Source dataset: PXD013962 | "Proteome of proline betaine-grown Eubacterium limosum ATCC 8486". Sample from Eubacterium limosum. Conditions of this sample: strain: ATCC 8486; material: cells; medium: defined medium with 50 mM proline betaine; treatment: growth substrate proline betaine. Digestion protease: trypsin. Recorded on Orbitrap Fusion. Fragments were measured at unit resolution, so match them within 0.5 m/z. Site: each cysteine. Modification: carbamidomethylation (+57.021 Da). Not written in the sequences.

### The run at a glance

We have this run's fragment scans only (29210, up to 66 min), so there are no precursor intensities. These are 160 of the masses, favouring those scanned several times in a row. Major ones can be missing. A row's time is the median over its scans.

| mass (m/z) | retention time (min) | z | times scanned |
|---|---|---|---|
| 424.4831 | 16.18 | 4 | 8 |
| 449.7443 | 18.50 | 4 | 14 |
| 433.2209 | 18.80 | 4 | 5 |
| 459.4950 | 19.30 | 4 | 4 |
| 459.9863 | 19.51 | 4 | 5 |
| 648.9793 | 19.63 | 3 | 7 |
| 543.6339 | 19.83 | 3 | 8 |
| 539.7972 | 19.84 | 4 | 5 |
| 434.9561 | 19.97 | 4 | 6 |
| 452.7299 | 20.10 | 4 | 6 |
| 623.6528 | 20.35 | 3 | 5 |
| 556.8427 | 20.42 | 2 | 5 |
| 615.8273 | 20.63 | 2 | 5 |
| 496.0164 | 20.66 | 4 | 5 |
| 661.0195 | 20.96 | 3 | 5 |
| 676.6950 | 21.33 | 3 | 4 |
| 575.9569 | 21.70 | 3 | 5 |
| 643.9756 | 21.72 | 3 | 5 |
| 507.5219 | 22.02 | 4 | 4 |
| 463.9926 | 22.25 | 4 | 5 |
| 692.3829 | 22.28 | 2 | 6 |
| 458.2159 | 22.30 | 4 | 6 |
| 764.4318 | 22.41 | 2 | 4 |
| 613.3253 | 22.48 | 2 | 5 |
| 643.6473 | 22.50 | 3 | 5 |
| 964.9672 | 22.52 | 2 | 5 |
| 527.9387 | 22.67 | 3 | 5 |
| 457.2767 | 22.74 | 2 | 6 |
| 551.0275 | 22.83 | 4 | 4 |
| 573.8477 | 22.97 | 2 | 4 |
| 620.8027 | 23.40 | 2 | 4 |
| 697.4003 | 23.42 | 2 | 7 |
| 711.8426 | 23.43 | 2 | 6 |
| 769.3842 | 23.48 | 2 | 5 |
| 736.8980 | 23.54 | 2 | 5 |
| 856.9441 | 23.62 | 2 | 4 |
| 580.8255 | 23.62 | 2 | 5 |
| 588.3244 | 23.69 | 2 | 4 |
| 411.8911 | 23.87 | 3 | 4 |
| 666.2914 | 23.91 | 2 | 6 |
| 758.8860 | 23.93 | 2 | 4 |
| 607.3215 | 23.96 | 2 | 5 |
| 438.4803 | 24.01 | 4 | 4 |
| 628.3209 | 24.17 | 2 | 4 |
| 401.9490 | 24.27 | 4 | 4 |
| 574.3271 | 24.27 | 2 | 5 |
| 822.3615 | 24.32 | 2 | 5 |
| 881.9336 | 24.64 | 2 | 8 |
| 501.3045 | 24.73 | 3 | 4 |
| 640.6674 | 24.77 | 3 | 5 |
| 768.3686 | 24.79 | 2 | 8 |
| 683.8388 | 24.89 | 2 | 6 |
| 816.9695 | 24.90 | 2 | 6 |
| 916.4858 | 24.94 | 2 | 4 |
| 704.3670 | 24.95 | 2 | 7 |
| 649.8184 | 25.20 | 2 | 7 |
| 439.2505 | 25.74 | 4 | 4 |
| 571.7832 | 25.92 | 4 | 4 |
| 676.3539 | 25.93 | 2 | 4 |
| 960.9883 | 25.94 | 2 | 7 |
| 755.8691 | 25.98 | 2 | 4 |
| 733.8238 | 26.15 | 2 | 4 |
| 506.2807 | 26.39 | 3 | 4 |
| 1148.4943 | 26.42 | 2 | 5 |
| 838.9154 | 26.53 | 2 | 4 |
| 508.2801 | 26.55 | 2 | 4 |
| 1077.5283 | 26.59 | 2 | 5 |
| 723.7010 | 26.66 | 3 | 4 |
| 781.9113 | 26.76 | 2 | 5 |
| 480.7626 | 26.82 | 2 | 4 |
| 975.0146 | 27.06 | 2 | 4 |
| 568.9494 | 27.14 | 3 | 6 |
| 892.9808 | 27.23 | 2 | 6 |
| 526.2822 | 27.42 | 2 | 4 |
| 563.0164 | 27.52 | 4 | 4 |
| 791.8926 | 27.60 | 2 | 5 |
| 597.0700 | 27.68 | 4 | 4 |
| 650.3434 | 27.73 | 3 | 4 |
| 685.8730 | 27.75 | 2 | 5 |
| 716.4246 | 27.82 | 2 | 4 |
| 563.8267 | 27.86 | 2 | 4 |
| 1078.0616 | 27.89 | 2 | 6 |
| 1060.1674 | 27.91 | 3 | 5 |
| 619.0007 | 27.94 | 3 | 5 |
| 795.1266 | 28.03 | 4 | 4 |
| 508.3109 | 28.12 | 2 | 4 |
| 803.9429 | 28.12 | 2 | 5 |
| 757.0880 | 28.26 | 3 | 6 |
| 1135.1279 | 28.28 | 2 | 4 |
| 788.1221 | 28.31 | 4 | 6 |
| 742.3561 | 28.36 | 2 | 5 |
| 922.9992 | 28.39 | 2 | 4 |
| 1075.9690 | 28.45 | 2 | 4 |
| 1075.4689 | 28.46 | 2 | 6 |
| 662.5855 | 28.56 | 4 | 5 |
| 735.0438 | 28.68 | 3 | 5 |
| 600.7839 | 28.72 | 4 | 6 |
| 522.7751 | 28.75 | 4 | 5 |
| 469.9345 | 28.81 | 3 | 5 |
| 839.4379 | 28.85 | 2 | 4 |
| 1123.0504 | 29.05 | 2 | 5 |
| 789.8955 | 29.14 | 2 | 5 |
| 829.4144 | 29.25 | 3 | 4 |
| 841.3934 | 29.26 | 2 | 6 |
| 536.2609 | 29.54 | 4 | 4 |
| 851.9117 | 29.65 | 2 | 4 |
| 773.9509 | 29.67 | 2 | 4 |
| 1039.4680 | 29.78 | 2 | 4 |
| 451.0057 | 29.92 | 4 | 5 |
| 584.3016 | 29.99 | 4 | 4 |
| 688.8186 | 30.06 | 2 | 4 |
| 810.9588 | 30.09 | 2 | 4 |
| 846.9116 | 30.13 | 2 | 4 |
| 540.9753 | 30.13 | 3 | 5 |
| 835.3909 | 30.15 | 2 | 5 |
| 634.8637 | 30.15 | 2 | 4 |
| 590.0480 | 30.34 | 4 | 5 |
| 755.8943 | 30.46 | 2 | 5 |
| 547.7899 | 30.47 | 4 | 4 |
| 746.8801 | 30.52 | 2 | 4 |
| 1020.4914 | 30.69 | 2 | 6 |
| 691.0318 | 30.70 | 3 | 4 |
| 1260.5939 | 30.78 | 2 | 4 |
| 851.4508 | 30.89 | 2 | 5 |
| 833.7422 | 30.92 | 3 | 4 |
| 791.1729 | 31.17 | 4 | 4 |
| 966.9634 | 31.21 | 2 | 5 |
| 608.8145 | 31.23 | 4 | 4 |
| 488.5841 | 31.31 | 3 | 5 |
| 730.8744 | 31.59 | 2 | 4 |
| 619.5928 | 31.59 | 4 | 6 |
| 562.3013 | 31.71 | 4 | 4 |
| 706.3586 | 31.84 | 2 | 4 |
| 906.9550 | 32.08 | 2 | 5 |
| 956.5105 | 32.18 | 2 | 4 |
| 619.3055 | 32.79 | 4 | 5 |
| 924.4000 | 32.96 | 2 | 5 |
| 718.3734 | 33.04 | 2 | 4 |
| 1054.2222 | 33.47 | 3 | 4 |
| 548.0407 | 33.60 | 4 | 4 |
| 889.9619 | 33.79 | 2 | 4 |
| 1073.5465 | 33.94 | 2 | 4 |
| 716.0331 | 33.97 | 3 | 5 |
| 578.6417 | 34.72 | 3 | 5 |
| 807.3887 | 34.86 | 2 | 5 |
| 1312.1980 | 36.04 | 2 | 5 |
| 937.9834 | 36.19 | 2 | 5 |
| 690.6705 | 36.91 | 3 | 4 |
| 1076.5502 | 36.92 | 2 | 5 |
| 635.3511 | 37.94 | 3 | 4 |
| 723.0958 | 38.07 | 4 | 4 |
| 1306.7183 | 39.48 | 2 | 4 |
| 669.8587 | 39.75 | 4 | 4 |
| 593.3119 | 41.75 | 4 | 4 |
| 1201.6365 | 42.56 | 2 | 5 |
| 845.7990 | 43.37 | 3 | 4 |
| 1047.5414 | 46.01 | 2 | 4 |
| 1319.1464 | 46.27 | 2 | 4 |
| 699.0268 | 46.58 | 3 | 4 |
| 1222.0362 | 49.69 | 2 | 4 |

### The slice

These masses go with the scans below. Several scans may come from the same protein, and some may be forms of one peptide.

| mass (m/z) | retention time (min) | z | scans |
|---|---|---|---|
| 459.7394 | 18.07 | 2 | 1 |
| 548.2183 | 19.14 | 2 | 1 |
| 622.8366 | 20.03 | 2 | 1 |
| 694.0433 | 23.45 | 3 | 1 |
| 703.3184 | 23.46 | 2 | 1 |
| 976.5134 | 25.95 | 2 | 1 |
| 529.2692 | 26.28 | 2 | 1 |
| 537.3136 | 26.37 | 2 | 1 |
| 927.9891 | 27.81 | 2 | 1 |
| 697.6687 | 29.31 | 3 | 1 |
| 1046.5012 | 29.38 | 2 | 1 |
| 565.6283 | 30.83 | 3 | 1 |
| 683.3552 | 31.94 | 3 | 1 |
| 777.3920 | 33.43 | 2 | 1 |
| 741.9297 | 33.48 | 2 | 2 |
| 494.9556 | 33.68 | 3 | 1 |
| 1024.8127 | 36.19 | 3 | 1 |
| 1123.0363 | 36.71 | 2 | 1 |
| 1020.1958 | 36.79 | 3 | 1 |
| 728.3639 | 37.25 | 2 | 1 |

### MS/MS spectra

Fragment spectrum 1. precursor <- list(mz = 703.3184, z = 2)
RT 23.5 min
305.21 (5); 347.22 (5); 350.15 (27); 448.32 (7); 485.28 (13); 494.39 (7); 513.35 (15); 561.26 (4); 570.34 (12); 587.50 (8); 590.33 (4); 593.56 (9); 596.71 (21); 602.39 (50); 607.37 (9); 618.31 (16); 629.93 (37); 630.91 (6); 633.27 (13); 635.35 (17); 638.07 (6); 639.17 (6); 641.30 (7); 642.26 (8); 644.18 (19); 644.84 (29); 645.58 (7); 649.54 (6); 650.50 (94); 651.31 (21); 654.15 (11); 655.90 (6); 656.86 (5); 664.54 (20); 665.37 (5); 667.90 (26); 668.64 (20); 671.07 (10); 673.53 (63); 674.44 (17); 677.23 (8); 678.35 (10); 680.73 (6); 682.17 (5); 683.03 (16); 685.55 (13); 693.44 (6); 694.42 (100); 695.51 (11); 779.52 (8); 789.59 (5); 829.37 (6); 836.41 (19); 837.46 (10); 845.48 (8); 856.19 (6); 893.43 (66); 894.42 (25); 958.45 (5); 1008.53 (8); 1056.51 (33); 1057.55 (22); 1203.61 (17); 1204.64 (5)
Hits:
- MAFYGGTTEATEK - 99%
Protein: Cyclic-di-AMP phosphodiesterase (PTZ04_18935, A0ABT5UTN5)
Ion assignments: b_3 at 350.15; y_4 at 448.32; a_4 at 485.28; b_4 at 513.35; b_5 at 570.34; y_11++ at 602.39; y_6 at 678.35; p-H2O++ at 694.42; y_7 at 779.52; b_8 at 829.37; y_8 at 836.41; y_8 M+1 at 837.46; y_9 at 893.43; y_9 M+1 at 894.42; b_9 at 958.45; y_10 at 1056.51; y_10 M+1 at 1057.55; y_11 at 1203.61; y_11 M+1 at 1204.64

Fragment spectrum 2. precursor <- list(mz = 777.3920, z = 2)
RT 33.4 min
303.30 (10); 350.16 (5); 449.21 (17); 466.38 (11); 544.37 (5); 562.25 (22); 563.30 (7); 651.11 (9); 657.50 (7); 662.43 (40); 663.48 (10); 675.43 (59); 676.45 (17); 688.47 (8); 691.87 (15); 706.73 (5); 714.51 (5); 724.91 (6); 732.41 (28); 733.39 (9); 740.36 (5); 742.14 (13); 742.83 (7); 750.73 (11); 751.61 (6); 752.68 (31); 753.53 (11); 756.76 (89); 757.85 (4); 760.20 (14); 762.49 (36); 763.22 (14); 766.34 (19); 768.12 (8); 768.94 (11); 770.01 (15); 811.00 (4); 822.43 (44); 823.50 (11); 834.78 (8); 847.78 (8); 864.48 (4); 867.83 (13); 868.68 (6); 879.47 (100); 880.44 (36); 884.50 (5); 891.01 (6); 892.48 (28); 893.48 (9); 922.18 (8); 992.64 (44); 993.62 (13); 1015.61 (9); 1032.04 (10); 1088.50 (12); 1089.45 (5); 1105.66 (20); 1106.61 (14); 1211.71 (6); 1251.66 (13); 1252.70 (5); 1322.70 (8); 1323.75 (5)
Hits:
- DSFVILGCPVYAGR - 99%
Protein: EFR1 family ferrodoxin (B2M23_19740, A0AAC9W5A0)
Ion assignments: y_3 at 303.30; b_3 at 350.16; b_4 at 449.21; y_4 at 466.38; b_5-H2O at 544.37; b_5 at 562.25; b_5 M+1 at 563.30; b_6-H2O at 657.50; y_6 at 662.43; y_6 M+1 at 663.48; b_6 at 675.43; b_7-H2O at 714.51; b_7 at 732.41; b_7 M+1 at 733.39; y_7 at 822.43; y_7 M+1 at 823.50; a_8 at 864.48; y_8 at 879.47; y_8 M+1 at 880.44; b_8 at 892.48; b_8 M+1 at 893.48; y_9 at 992.64; y_9 M+1 at 993.62; b_10 at 1088.50; b_10 M+1 at 1089.45; y_10 at 1105.66; y_10 M+1 at 1106.61; b_11 at 1251.66; b_11 M+1 at 1252.70; b_12 at 1322.70; b_12 M+1 at 1323.75

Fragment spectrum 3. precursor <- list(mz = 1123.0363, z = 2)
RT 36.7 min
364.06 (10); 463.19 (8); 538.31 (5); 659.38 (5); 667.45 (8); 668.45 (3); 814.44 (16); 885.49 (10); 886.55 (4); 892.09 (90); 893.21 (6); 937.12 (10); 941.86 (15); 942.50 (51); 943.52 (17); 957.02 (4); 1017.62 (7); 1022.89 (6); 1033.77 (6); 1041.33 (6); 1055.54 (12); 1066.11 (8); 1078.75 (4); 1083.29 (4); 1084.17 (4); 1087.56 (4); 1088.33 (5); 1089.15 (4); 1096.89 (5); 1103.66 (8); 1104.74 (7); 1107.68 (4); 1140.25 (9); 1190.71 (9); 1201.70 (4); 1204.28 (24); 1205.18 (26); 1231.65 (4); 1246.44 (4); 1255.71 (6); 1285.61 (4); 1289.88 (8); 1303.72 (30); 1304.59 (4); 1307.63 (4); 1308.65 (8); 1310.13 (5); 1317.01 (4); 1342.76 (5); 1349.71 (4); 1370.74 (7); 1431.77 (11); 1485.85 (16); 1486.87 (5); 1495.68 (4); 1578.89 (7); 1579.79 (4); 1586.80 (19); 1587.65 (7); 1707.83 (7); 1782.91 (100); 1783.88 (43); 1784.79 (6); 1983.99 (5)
Hits:
- AEYVPVTDDEAIGAFEYLSR - 99%
Protein: Tryptophan synthase beta chain (trpB, A0ABT5UJV6)
Ion assignments: b_3 at 364.06; b_4 at 463.19; y_4 at 538.31; b_6 at 659.38; y_5 at 667.45; y_5 M+1 at 668.45; y_6 at 814.44; y_7 at 885.49; y_7 M+1 at 886.55; y_16++ at 892.09; y_17++ at 941.86; y_8 at 942.50; y_8 M+1 at 943.52; y_9 at 1055.54; y_19++ at 1087.56; b_11 at 1190.71; y_11 at 1255.71; b_12-H2O at 1285.61; b_12 at 1303.72; b_12 M+1 at 1304.59; b_13-H2O at 1342.76; y_12 at 1370.74; b_14 at 1431.77; y_13 at 1485.85; y_13 M+1 at 1486.87; b_15 at 1578.89; b_15 M+1 at 1579.79; y_14 at 1586.80; y_14 M+1 at 1587.65; b_16 at 1707.83; y_16 at 1782.91; y_16 M+1 at 1783.88; b_18 at 1983.99

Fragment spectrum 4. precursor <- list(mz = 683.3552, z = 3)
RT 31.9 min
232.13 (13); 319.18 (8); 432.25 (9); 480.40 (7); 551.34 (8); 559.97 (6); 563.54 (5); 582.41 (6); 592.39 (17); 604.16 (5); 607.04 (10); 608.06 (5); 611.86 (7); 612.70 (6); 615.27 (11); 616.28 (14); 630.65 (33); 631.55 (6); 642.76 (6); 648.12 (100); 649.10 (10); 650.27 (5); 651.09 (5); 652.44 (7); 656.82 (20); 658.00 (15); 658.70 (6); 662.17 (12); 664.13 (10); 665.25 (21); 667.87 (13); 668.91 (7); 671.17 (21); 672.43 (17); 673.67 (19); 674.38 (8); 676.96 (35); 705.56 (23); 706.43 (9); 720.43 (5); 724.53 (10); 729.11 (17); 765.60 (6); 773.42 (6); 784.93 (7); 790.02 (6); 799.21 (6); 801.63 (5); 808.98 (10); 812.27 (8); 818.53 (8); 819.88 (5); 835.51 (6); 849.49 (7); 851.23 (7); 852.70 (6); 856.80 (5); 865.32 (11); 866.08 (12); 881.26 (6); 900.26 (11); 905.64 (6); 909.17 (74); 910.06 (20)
Hits:
- KLAPSMSADESIIICLSGR - 90%
Protein: Tryptophan synthase beta chain (trpB, A0ABT5UJV6)
Ion assignments: y_2 at 232.13; y_3 at 319.18; y_4 at 432.25; b_5-NH3 at 480.40; y_5 at 592.39; b_12-H2O++ at 607.04; b_12++ at 616.28; b_13++ at 672.43; y_6 at 705.56; y_6 M+1 at 706.43; b_14++ at 729.11; b_15++ at 808.98; y_7 at 818.53; y_15++ at 819.88; b_17-H2O++ at 900.26; b_17++ at 909.17

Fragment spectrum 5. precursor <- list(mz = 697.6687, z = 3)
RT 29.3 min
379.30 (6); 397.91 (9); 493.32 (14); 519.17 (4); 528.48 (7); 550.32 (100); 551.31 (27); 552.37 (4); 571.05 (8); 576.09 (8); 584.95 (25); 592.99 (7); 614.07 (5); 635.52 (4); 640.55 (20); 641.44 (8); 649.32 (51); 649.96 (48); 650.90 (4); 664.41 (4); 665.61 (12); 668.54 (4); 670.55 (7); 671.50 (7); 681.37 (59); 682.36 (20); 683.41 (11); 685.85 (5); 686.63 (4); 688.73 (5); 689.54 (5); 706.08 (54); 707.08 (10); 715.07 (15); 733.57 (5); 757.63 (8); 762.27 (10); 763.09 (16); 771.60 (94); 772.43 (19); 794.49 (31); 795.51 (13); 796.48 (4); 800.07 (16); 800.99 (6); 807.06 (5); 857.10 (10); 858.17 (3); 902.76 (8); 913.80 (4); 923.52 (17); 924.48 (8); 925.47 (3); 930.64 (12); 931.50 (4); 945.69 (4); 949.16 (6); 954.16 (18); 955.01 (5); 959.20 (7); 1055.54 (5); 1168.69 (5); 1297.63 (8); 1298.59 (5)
Hits:
- LASGRPDENDLEIMGNFGR - 99%
Protein: EFR1 family ferrodoxin (B2M23_19740, A0AAC9W5A0)
Ion assignments: y_3 at 379.30; y_7++ at 397.91; y_4 at 493.32; b_10++ at 528.48; y_5 at 550.32; y_5 M+1 at 551.31; b_11-H2O++ or y_10++ at 576.09; b_11++ at 584.95; b_12-H2O++ at 640.55; b_12++ at 649.32; y_6-NH3 at 664.41; y_6 at 681.37; y_6 M+1 at 682.36; b_13++ at 706.08; b_14++ at 771.60; y_7 at 794.49; y_7 M+1 at 795.51; b_15++ at 800.07; b_16++ at 857.10; y_8 at 923.52; y_8 M+1 at 924.48; b_17++ at 930.64; y_17++ at 954.16; b_18++ at 959.20; b_10 at 1055.54; b_11 at 1168.69; b_12 at 1297.63; b_12 M+1 at 1298.59

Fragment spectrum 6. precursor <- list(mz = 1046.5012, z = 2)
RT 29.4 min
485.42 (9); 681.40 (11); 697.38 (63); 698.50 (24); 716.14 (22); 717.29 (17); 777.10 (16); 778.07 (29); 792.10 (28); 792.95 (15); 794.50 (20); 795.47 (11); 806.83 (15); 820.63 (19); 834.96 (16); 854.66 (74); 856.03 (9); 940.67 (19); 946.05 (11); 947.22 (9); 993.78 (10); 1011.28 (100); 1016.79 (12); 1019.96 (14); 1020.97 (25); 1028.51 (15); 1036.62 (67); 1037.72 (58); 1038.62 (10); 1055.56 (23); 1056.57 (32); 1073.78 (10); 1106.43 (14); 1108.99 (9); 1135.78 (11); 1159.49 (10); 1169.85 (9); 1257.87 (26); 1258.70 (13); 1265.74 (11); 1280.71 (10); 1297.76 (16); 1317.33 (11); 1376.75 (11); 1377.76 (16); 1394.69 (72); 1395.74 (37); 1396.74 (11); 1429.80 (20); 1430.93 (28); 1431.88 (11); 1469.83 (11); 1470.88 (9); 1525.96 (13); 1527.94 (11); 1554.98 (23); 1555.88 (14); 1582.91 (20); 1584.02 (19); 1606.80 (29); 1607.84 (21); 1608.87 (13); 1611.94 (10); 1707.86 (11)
Hits:
- LASGRPDENDLEIMGNFGR via the M+1 peak - 90%
Protein: EFR1 family ferrodoxin (B2M23_19740, A0AAC9W5A0)
Ion assignments: b_5 at 485.42; y_6 at 681.40; b_7 at 697.38; b_7 M+1 at 698.50; y_7 at 794.50; y_7 M+1 at 795.47; y_9 at 1036.62; b_10 at 1055.56; y_11 at 1265.74; b_12-NH3 at 1280.71; b_12 at 1297.76; y_12 at 1394.69; y_12 M+1 at 1395.74; y_14 at 1606.80; y_14 M+1 at 1607.84

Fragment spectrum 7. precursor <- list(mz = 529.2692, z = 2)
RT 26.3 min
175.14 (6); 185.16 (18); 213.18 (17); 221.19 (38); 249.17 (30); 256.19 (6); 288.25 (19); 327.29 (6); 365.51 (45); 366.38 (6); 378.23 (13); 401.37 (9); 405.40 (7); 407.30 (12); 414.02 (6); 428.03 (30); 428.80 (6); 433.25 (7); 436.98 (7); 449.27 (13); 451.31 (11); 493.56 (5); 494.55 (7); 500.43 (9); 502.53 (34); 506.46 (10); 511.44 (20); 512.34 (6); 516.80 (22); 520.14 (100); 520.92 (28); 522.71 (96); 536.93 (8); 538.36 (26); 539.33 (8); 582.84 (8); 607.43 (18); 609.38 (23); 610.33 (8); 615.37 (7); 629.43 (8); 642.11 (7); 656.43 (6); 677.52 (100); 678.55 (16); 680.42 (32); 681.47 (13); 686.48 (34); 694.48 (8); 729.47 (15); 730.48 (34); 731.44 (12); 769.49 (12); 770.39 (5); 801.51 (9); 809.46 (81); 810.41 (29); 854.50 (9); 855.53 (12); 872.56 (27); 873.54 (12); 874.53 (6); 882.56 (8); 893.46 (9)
Hits:
- TFEAASYLR - 99%
Protein: Cyclic-di-AMP phosphodiesterase (PTZ04_18935, A0ABT5UTN5)
Ion assignments: y_1 at 175.14; a_2 at 221.19; b_2 at 249.17; y_2 at 288.25; b_3 at 378.23; y_7++ at 405.40; y_3-H2O at 433.25; b_4 at 449.27; y_3 at 451.31; y_4 at 538.36; y_4 M+1 at 539.33; b_6 at 607.43; y_5 at 609.38; y_5 M+1 at 610.33; y_6 at 680.42; y_6 M+1 at 681.47; b_7 at 770.39; y_7 at 809.46; y_7 M+1 at 810.41

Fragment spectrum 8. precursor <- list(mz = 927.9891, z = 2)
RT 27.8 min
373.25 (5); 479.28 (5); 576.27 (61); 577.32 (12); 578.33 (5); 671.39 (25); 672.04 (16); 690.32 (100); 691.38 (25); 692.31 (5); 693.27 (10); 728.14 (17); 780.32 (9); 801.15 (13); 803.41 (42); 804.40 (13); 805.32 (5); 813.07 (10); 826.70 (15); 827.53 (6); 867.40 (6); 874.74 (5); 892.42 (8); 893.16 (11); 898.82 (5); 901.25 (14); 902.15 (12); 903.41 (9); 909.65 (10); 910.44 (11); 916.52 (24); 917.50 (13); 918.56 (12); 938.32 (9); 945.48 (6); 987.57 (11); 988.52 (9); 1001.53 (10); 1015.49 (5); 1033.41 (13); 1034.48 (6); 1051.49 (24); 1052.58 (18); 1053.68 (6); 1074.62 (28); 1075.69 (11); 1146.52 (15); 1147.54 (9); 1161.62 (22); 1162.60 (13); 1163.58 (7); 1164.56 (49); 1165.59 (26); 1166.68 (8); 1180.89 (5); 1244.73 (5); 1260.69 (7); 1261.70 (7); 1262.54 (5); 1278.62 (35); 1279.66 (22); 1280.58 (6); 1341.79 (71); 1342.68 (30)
Hits:
- TEGIIPAVESAHAVAYAR - 85%
- EYAIKAFEVIDGSGLSR - 5%
Protein: Tryptophan synthase beta chain (trpB, A0ABT5UJV6)
Ion assignments (best match): a_4 at 373.25; y_13++ at 671.39; y_14++ at 728.14; y_16++ at 813.07; b_9-H2O at 892.42; b_9 at 910.44; y_9 at 945.48; y_10 at 1074.62; y_10 M+1 at 1075.69; y_12 at 1244.73; y_13 at 1341.79; y_13 M+1 at 1342.68

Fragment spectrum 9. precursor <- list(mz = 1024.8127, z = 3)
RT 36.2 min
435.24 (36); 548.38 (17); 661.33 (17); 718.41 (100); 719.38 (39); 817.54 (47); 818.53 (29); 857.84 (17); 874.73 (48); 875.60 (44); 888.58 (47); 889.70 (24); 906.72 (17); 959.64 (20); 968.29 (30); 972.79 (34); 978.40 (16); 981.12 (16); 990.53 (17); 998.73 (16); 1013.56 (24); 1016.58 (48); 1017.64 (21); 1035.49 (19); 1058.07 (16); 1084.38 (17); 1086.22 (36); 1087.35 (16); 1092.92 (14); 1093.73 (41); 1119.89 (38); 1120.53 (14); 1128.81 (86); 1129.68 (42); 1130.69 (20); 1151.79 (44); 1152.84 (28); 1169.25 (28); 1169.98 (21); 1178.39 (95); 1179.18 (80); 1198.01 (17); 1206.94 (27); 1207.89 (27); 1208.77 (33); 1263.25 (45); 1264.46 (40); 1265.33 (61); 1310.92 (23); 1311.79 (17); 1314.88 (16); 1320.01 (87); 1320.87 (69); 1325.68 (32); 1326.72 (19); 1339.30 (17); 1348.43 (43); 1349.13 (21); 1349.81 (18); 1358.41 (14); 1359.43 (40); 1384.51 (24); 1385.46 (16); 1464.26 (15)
Hits:
- ESDNVLIMGHQTPDMDCLGAAVGLLGACK - 99%
Protein: Cyclic-di-AMP phosphodiesterase (PTZ04_18935, A0ABT5UTN5)
Ion assignments: y_4 at 435.24; y_5 at 548.38; y_6 at 661.33; y_7 at 718.41; y_7 M+1 at 719.38; y_8 at 817.54; y_8 M+1 at 818.53; y_17++ at 874.73; y_9 at 888.58; y_9 M+1 at 889.70; y_10 at 959.64; b_17++ at 972.79; y_11 at 1016.58; y_11 M+1 at 1017.64; y_21++ at 1086.22; b_20++ at 1092.92; b_21++ at 1128.81; y_12 at 1129.68; y_12 M+1 at 1130.69; y_22++ at 1151.79; b_22-H2O++ at 1169.25; b_22++ at 1178.39; b_23++ at 1206.94; b_24++ at 1263.25; b_25++ at 1320.01; b_12 at 1325.68; b_12 M+1 at 1326.72; b_26-H2O++ at 1339.30; b_26++ at 1348.43

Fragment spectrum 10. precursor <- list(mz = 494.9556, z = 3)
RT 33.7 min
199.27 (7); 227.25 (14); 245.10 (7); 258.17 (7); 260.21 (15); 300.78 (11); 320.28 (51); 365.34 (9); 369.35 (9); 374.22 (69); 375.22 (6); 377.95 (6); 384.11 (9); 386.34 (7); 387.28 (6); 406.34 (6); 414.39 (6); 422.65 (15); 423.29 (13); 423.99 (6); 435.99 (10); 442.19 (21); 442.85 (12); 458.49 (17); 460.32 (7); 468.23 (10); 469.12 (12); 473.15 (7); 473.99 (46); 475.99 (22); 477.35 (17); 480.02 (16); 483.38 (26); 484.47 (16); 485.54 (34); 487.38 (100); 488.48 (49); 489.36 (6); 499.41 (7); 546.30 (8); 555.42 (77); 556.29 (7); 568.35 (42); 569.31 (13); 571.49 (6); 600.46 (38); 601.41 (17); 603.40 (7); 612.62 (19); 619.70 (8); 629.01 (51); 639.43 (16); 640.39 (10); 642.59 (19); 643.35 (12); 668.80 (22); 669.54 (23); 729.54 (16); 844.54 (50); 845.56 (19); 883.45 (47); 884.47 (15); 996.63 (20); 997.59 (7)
Hits:
- IIAAQAADELLNIK - 99%
Protein: Cyclic-di-AMP phosphodiesterase (PTZ04_18935, A0ABT5UTN5)
Ion assignments: a_2 at 199.27; b_2 at 227.25; y_2 at 260.21; y_5++ at 300.78; b_7++ at 320.28; y_6++ at 365.34; b_4 at 369.35; y_3 at 374.22; y_3 M+1 at 375.22; b_8++ at 377.95; y_7++ at 422.65; b_9++ at 442.19; y_8++ at 458.49; y_4 at 487.38; b_11++ at 555.42; b_6 at 568.35; b_6 M+1 at 569.31; y_5 at 600.46; y_5 M+1 at 601.41; b_12-H2O++ at 603.40; b_12++ at 612.62; y_12++ at 629.01; b_7 at 639.43; b_13++ at 668.80; y_6 at 729.54; y_7 at 844.54; y_7 M+1 at 845.56; b_9 at 883.45; b_9 M+1 at 884.47; b_10 at 996.63; b_10 M+1 at 997.59

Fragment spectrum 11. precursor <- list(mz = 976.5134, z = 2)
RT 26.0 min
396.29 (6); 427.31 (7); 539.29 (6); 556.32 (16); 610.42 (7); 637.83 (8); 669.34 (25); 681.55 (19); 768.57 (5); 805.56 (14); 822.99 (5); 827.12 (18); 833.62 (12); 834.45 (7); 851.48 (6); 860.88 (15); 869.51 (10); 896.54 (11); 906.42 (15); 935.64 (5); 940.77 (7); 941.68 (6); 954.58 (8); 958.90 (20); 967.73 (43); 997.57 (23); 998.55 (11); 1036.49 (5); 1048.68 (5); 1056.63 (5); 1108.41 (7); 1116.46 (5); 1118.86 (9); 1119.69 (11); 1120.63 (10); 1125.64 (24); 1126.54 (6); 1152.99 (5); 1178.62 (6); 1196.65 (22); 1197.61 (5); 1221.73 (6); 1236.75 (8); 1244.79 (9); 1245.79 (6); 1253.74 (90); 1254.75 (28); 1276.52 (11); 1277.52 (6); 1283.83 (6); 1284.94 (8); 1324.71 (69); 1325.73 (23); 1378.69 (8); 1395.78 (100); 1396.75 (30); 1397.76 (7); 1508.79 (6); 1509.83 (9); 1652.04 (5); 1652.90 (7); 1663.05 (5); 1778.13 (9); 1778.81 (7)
Hits:
- TLQTIAAGAQTQVIEHDR - 99%
Protein: EFR1 family ferrodoxin (B2M23_19740, A0AAC9W5A0)
Ion assignments: y_4 at 556.32; b_6-H2O at 610.42; y_5 at 669.34; b_7-H2O at 681.55; y_6 at 768.57; y_15++ at 805.56; y_16++ at 869.51; y_7 at 896.54; p-H2O++ at 967.73; y_8 at 997.57; y_8 M+1 at 998.55; b_11 at 1056.63; y_9 at 1125.64; y_9 M+1 at 1126.54; y_10-H2O at 1178.62; y_10 at 1196.65; y_10 M+1 at 1197.61; y_11-NH3 at 1236.75; y_11 at 1253.74; y_11 M+1 at 1254.75; b_13 at 1283.83; y_12 at 1324.71; y_12 M+1 at 1325.73; y_13 at 1395.78; b_16 at 1663.05; b_17 at 1778.13

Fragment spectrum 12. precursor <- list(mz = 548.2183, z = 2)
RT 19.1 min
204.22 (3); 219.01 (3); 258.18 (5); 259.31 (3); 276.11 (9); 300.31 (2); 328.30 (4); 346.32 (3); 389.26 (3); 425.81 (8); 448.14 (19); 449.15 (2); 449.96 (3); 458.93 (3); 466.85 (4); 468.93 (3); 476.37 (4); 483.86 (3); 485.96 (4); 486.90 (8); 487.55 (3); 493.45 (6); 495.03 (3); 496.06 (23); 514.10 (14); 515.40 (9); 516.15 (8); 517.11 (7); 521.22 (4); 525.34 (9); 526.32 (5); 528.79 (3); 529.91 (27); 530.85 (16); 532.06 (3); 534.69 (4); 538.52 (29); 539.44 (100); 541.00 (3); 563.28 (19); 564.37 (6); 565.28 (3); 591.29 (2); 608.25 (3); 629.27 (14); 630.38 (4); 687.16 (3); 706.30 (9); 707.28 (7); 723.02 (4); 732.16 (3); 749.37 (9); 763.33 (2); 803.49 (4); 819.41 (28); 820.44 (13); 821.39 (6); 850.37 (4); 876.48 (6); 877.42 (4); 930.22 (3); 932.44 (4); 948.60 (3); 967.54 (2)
Hits:
- EDTWDGDEK via the M+1 peak - 90%
Ion assignments: y_2-H2O at 258.18; y_2 at 276.11; b_3-H2O at 328.30; b_3 at 346.32; y_7++ at 425.81; y_4 at 448.14; y_4 M+1 at 449.15; b_4-H2O at 514.10; p-H2O++ at 538.52; y_5 at 563.28; y_5 M+1 at 564.37; b_5-H2O at 629.27; b_5-H2O M+1 at 630.38; y_6 at 749.37; b_7 at 819.41; b_7 M+1 at 820.44; y_7 at 850.37

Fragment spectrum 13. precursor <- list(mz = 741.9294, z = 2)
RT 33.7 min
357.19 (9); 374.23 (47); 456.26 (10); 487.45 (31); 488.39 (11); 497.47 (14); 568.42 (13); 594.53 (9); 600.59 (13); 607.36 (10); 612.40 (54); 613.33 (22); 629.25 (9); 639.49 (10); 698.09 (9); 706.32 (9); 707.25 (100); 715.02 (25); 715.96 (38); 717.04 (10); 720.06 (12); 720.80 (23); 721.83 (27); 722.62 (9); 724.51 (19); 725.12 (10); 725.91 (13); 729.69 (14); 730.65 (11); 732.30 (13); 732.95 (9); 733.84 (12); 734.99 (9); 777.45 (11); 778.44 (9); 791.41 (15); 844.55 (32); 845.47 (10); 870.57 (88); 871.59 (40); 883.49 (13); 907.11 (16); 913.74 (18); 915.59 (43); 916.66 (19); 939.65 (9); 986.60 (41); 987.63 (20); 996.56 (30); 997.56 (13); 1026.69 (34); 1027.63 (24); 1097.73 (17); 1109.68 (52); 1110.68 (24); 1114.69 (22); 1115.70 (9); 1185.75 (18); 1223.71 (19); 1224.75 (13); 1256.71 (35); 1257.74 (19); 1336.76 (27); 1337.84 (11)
Same neutral mass as scan 10, in a different charge state and at about the same time. The peaks in common include that scan's b_6, b_7, b_9, b_10, y_3, y_4, y_5 and y_7.
Hits:
- IIAAQAADELLNIK - 99%
Protein: Cyclic-di-AMP phosphodiesterase (PTZ04_18935, A0ABT5UTN5)
Ion assignments: y_3 at 374.23; y_4 at 487.45; y_4 M+1 at 488.39; b_5 at 497.47; b_6 at 568.42; y_5 at 600.59; b_7 at 639.49; p-H2O++ at 732.95; y_7 at 844.55; y_7 M+1 at 845.47; b_9 at 883.49; y_8 at 915.59; y_8 M+1 at 916.66; y_9 at 986.60; y_9 M+1 at 987.63; b_10 at 996.56; b_10 M+1 at 997.56; b_11 at 1109.68; b_11 M+1 at 1110.68; y_10 at 1114.69; y_10 M+1 at 1115.70; y_11 at 1185.75; b_12 at 1223.71; b_12 M+1 at 1224.75; y_12 at 1256.71; y_12 M+1 at 1257.74; b_13 at 1336.76; b_13 M+1 at 1337.84

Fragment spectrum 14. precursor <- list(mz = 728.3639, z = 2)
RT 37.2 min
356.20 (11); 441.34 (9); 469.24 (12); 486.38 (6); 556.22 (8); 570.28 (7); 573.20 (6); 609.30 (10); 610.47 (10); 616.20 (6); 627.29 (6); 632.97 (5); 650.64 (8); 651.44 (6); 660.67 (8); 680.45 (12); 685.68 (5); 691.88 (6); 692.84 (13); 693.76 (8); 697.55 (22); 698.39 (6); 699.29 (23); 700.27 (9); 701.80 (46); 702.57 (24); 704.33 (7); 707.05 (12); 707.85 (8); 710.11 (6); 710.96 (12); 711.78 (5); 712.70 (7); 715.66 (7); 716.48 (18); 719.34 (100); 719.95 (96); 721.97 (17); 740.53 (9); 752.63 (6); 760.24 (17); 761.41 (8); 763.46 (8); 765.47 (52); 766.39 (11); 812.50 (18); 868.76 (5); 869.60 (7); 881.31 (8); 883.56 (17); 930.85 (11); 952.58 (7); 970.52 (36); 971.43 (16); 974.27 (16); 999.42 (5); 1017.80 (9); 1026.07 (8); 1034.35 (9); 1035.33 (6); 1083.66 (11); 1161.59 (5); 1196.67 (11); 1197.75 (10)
Hits:
- QMLLSAIEEYMK - 99%
Protein: Cyclic-di-AMP phosphodiesterase (PTZ04_18935, A0ABT5UTN5)
Ion assignments: b_3-NH3 at 356.20; y_3 at 441.34; b_4-NH3 at 469.24; b_4 at 486.38; b_5-NH3 at 556.22; y_4 at 570.28; y_5 at 699.29; y_5 M+1 at 700.27; p-H2O++ at 719.34; b_7-NH3 at 740.53; y_6 at 812.50; b_8-NH3 at 869.60; y_7 at 883.56; y_8-H2O at 952.58; y_8 at 970.52; y_8 M+1 at 971.43; y_9 at 1083.66; b_10-NH3 at 1161.59; y_10 at 1196.67; y_10 M+1 at 1197.75

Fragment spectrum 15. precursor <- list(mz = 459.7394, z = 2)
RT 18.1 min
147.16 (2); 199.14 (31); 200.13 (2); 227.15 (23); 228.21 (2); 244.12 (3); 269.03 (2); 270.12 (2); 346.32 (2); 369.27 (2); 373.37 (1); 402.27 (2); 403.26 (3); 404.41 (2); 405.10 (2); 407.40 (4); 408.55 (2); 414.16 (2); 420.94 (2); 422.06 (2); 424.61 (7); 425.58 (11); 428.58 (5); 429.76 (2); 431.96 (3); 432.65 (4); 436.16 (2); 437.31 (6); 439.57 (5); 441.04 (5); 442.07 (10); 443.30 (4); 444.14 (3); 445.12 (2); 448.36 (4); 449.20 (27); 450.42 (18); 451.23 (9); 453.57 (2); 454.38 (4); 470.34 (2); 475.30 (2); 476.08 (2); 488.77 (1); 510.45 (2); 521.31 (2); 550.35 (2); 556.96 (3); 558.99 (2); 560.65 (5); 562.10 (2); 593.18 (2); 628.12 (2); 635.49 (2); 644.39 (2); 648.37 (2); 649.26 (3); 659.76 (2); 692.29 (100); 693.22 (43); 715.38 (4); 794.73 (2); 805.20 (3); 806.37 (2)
Hits:
- LIGCEAAGK - 99%
Protein: Tryptophan synthase beta chain (trpB, A0ABT5UJV6)
Ion assignments: a_2 at 199.14; b_2 at 227.15; y_4 at 346.32; y_5 at 475.30; b_6 at 644.39; y_7 at 692.29; y_7 M+1 at 693.22; b_7 at 715.38

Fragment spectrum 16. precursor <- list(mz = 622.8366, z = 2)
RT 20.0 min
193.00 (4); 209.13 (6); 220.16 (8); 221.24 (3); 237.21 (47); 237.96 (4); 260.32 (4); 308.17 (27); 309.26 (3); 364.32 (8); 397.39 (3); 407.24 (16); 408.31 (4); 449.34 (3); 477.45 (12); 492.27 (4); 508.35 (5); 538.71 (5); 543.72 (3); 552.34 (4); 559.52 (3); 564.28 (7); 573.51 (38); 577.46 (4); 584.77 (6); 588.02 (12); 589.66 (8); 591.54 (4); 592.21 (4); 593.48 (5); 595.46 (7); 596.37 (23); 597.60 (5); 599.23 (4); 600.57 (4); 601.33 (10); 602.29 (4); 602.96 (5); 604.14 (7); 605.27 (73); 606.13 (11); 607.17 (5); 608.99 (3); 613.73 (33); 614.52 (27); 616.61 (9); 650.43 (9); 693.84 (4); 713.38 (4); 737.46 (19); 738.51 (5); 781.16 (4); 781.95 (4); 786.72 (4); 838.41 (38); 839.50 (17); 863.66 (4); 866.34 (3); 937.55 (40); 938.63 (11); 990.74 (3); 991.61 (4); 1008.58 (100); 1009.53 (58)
Hits:
- VHAVTSGTMTLK - 99%
Protein: Tryptophan synthase beta chain (trpB, A0ABT5UJV6)
Ion assignments: a_2 at 209.13; b_2 at 237.21; y_2 at 260.32; b_3 at 308.17; b_4 at 407.24; b_4 M+1 at 408.31; y_4 at 492.27; b_5 at 508.35; y_11++ at 573.51; y_5 at 593.48; b_6 at 595.46; p-H2O++ at 613.73; y_6 at 650.43; y_7 at 737.46; y_7 M+1 at 738.51; y_8 at 838.41; y_8 M+1 at 839.50; y_9 at 937.55; y_9 M+1 at 938.63; y_10-NH3 at 991.61; y_10 at 1008.58; y_10 M+1 at 1009.53

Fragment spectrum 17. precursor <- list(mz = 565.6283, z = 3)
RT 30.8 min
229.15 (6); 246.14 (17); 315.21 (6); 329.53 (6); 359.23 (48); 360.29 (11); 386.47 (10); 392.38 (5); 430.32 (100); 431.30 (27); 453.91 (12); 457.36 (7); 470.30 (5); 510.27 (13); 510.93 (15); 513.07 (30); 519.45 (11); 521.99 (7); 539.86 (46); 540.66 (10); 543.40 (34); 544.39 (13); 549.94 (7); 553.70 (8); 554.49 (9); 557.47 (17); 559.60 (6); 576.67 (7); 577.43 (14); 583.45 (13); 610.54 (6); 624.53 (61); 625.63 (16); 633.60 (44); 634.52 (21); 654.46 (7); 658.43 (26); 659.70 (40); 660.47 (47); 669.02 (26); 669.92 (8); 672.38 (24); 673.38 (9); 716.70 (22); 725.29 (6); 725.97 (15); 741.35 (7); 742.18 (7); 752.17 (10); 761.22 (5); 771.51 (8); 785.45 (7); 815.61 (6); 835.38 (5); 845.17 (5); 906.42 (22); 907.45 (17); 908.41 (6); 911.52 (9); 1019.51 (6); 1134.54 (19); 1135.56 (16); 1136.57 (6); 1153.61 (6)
Hits:
- EADELSHAALDIALAR - 99%
Protein: Cyclic-di-AMP phosphodiesterase (PTZ04_18935, A0ABT5UTN5)
Ion assignments: y_2-NH3 at 229.15; y_2 at 246.14; y_3 at 359.23; y_3 M+1 at 360.29; y_7++ at 386.47; y_4 at 430.32; y_4 M+1 at 431.30; b_9-H2O++ at 453.91; y_9++ at 457.36; b_10-H2O++ at 510.27; b_10++ at 519.45; y_5 at 543.40; y_5 M+1 at 544.39; b_12-H2O++ at 624.53; b_12++ at 633.60; y_6 at 658.43; b_13++ at 669.02; b_15-H2O++ at 752.17; y_7 at 771.51; b_8-H2O at 835.38; b_9-H2O at 906.42; b_10-H2O at 1019.51; b_11-H2O at 1134.54; b_11-H2O M+1 at 1135.56

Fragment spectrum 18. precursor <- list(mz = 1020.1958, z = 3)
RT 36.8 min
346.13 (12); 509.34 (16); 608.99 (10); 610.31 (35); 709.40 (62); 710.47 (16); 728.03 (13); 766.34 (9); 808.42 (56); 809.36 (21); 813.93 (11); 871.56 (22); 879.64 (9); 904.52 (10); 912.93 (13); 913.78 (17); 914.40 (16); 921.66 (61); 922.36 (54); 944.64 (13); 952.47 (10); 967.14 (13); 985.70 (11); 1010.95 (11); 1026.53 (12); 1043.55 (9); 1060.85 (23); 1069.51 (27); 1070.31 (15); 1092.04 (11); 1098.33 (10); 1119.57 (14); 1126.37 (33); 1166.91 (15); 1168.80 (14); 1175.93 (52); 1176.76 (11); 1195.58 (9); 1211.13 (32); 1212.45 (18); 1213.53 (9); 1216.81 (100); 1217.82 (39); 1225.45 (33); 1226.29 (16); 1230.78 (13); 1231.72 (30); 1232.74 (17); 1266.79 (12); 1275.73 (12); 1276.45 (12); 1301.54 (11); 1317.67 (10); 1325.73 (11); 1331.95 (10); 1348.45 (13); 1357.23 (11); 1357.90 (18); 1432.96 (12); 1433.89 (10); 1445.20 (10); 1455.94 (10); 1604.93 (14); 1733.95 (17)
Hits:
- IPSKPENIFEGIEGDDTPVVLVVTYGNR - 99%
Protein: EFR1 family ferrodoxin (B2M23_19740, A0AAC9W5A0)
Ion assignments: y_3 at 346.13; y_4 at 509.34; y_11++ at 608.99; y_5 at 610.31; y_6 at 709.40; y_6 M+1 at 710.47; b_13++ at 728.03; y_7 at 808.42; y_7 M+1 at 809.36; b_15++ at 813.93; b_16++ at 871.56; b_8 at 879.64; y_8-NH3 at 904.52; y_8 at 921.66; b_17++ at 922.36; y_18++ at 952.47; b_9 at 1026.53; b_20++ at 1069.51; y_10 at 1119.57; b_21++ at 1126.37; b_22++ at 1175.93; y_11 at 1216.81; y_11 M+1 at 1217.82; b_23++ at 1225.45; b_24-H2O++ at 1266.79; b_24++ at 1275.73; b_12 at 1325.73; b_25-H2O++ at 1348.45; b_25++ at 1357.23; y_13 at 1432.96; y_13 M+1 at 1433.89; y_15 at 1604.93; y_16 at 1733.95

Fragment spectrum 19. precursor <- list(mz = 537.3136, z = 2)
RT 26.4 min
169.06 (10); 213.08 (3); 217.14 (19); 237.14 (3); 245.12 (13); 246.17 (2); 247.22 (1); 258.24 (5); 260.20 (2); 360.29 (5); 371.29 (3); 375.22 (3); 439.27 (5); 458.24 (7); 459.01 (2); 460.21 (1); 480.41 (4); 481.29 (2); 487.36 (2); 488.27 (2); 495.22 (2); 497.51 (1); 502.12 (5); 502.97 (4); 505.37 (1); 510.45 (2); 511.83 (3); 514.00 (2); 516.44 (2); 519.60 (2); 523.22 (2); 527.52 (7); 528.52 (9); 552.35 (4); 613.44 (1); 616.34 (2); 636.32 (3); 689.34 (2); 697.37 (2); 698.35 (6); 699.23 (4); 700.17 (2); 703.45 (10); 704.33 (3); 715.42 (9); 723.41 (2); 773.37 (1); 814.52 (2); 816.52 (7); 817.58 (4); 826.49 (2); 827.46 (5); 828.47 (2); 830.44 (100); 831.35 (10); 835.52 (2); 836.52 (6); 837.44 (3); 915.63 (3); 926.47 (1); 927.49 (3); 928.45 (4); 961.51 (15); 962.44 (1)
Hits:
- SAVLSQIDLK - 90%
Protein: Cyclic-di-AMP phosphodiesterase (PTZ04_18935, A0ABT5UTN5)
Ion assignments: b_3 at 258.24; b_4 at 371.29; y_3 at 375.22; p-H2O++ at 528.52; y_5 at 616.34; y_6 at 703.45; y_6 M+1 at 704.33; b_8 at 814.52; y_7 at 816.52; y_7 M+1 at 817.58; y_8 at 915.63; b_9 at 927.49

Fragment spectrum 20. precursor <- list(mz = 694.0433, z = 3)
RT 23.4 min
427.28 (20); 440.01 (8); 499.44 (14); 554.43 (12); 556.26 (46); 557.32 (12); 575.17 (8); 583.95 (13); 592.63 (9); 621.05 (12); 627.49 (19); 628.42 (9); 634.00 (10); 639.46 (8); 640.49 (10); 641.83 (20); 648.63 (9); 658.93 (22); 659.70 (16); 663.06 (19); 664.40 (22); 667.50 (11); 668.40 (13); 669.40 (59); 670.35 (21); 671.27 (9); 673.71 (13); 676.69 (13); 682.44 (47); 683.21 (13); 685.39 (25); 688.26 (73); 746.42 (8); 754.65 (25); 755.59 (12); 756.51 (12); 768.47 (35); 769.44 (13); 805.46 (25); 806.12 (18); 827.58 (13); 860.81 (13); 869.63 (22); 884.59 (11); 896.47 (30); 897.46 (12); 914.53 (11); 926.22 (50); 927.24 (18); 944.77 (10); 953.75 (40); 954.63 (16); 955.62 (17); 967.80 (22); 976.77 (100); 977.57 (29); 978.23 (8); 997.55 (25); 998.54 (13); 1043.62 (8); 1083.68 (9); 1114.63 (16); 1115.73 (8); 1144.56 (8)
Against scan 11, this peptide measures about 128.10 Da heavier. The peaks in common include scan 11's y_4, y_5, y_6, y_7, y_8, y_15++ and y_16++.
Hits:
- KTLQTIAAGAQTQVIEHDR - 99%
Protein: EFR1 family ferrodoxin (B2M23_19740, A0AAC9W5A0)
Ion assignments: y_3 at 427.28; y_8++ at 499.44; y_4 at 556.26; y_4 M+1 at 557.32; y_11++ at 627.49; y_12++ at 663.06; b_6-NH3 at 668.40; y_5 at 669.40; y_5 M+1 at 670.35; b_6 at 685.39; p-H2O+++ at 688.26; y_6 at 768.47; y_6 M+1 at 769.44; y_15++ at 805.46; b_8 at 827.58; y_16++ at 869.63; b_9 at 884.59; y_7 at 896.47; y_7 M+1 at 897.46; y_17++ at 926.22; b_18++ at 953.75; b_10 at 955.62; y_18++ at 976.77; y_8 at 997.55; y_8 M+1 at 998.54; b_11 at 1083.68

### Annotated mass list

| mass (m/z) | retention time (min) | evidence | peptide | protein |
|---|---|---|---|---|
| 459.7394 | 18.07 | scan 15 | LIGCEAAGK | trpB |
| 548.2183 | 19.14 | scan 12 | EDTWDGDEK via the M+1 peak | - |
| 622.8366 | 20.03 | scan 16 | VHAVTSGTMTLK | trpB |
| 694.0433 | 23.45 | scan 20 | KTLQTIAAGAQTQVIEHDR | EFR1 family ferrodoxin (A0AAC9W5A0) |
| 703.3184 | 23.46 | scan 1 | MAFYGGTTEATEK | Cyclic-di-AMP phosphodiesterase (A0ABT5UTN5) |
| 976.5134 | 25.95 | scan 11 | TLQTIAAGAQTQVIEHDR | EFR1 family ferrodoxin (A0AAC9W5A0) |
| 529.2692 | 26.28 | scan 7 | TFEAASYLR | Cyclic-di-AMP phosphodiesterase (A0ABT5UTN5) |
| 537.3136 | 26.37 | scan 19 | SAVLSQIDLK | Cyclic-di-AMP phosphodiesterase (A0ABT5UTN5) |
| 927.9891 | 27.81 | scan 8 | TEGIIPAVESAHAVAYAR | trpB |
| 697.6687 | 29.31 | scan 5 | LASGRPDENDLEIMGNFGR | EFR1 family ferrodoxin (A0AAC9W5A0) |
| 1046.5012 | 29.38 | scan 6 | LASGRPDENDLEIMGNFGR via the M+1 peak | EFR1 family ferrodoxin (A0AAC9W5A0) |
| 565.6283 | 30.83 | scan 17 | EADELSHAALDIALAR | Cyclic-di-AMP phosphodiesterase (A0ABT5UTN5) |
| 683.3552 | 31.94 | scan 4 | KLAPSMSADESIIICLSGR | trpB |
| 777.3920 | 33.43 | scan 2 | DSFVILGCPVYAGR | EFR1 family ferrodoxin (A0AAC9W5A0) |
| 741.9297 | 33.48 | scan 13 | IIAAQAADELLNIK | Cyclic-di-AMP phosphodiesterase (A0ABT5UTN5) |
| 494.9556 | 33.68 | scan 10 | IIAAQAADELLNIK | Cyclic-di-AMP phosphodiesterase (A0ABT5UTN5) |
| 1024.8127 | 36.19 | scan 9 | ESDNVLIMGHQTPDMDCLGAAVGLLGACK | Cyclic-di-AMP phosphodiesterase (A0ABT5UTN5) |
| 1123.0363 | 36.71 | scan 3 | AEYVPVTDDEAIGAFEYLSR | trpB |
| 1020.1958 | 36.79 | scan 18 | IPSKPENIFEGIEGDDTPVVLVVTYGNR | EFR1 family ferrodoxin (A0AAC9W5A0) |
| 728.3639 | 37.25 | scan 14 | QMLLSAIEEYMK | Cyclic-di-AMP phosphodiesterase (A0ABT5UTN5) |

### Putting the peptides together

- Scans 1, 7, 9, 10, 13, 14, 17 and 19: 7 peptides of Cyclic-di-AMP phosphodiesterase (PTZ04_18935, A0ABT5UTN5). These scans cover residues 201-210, 281-296, 309-321, 340-368, 513-521, 572-585 and 643-654 of its 659 residues.
- Scans 2, 5, 6, 11, 18 and 20: 5 peptides of EFR1 family ferrodoxin (B2M23_19740, A0AAC9W5A0). These scans cover residues 17-35, 50-91 and 127-145 of its 262 residues.
- Scans 3, 4, 8, 15 and 16: 5 peptides of Tryptophan synthase beta chain (trpB, A0ABT5UJV6). These scans cover residues 154-165, 250-258 and 320-376 of its 394 residues.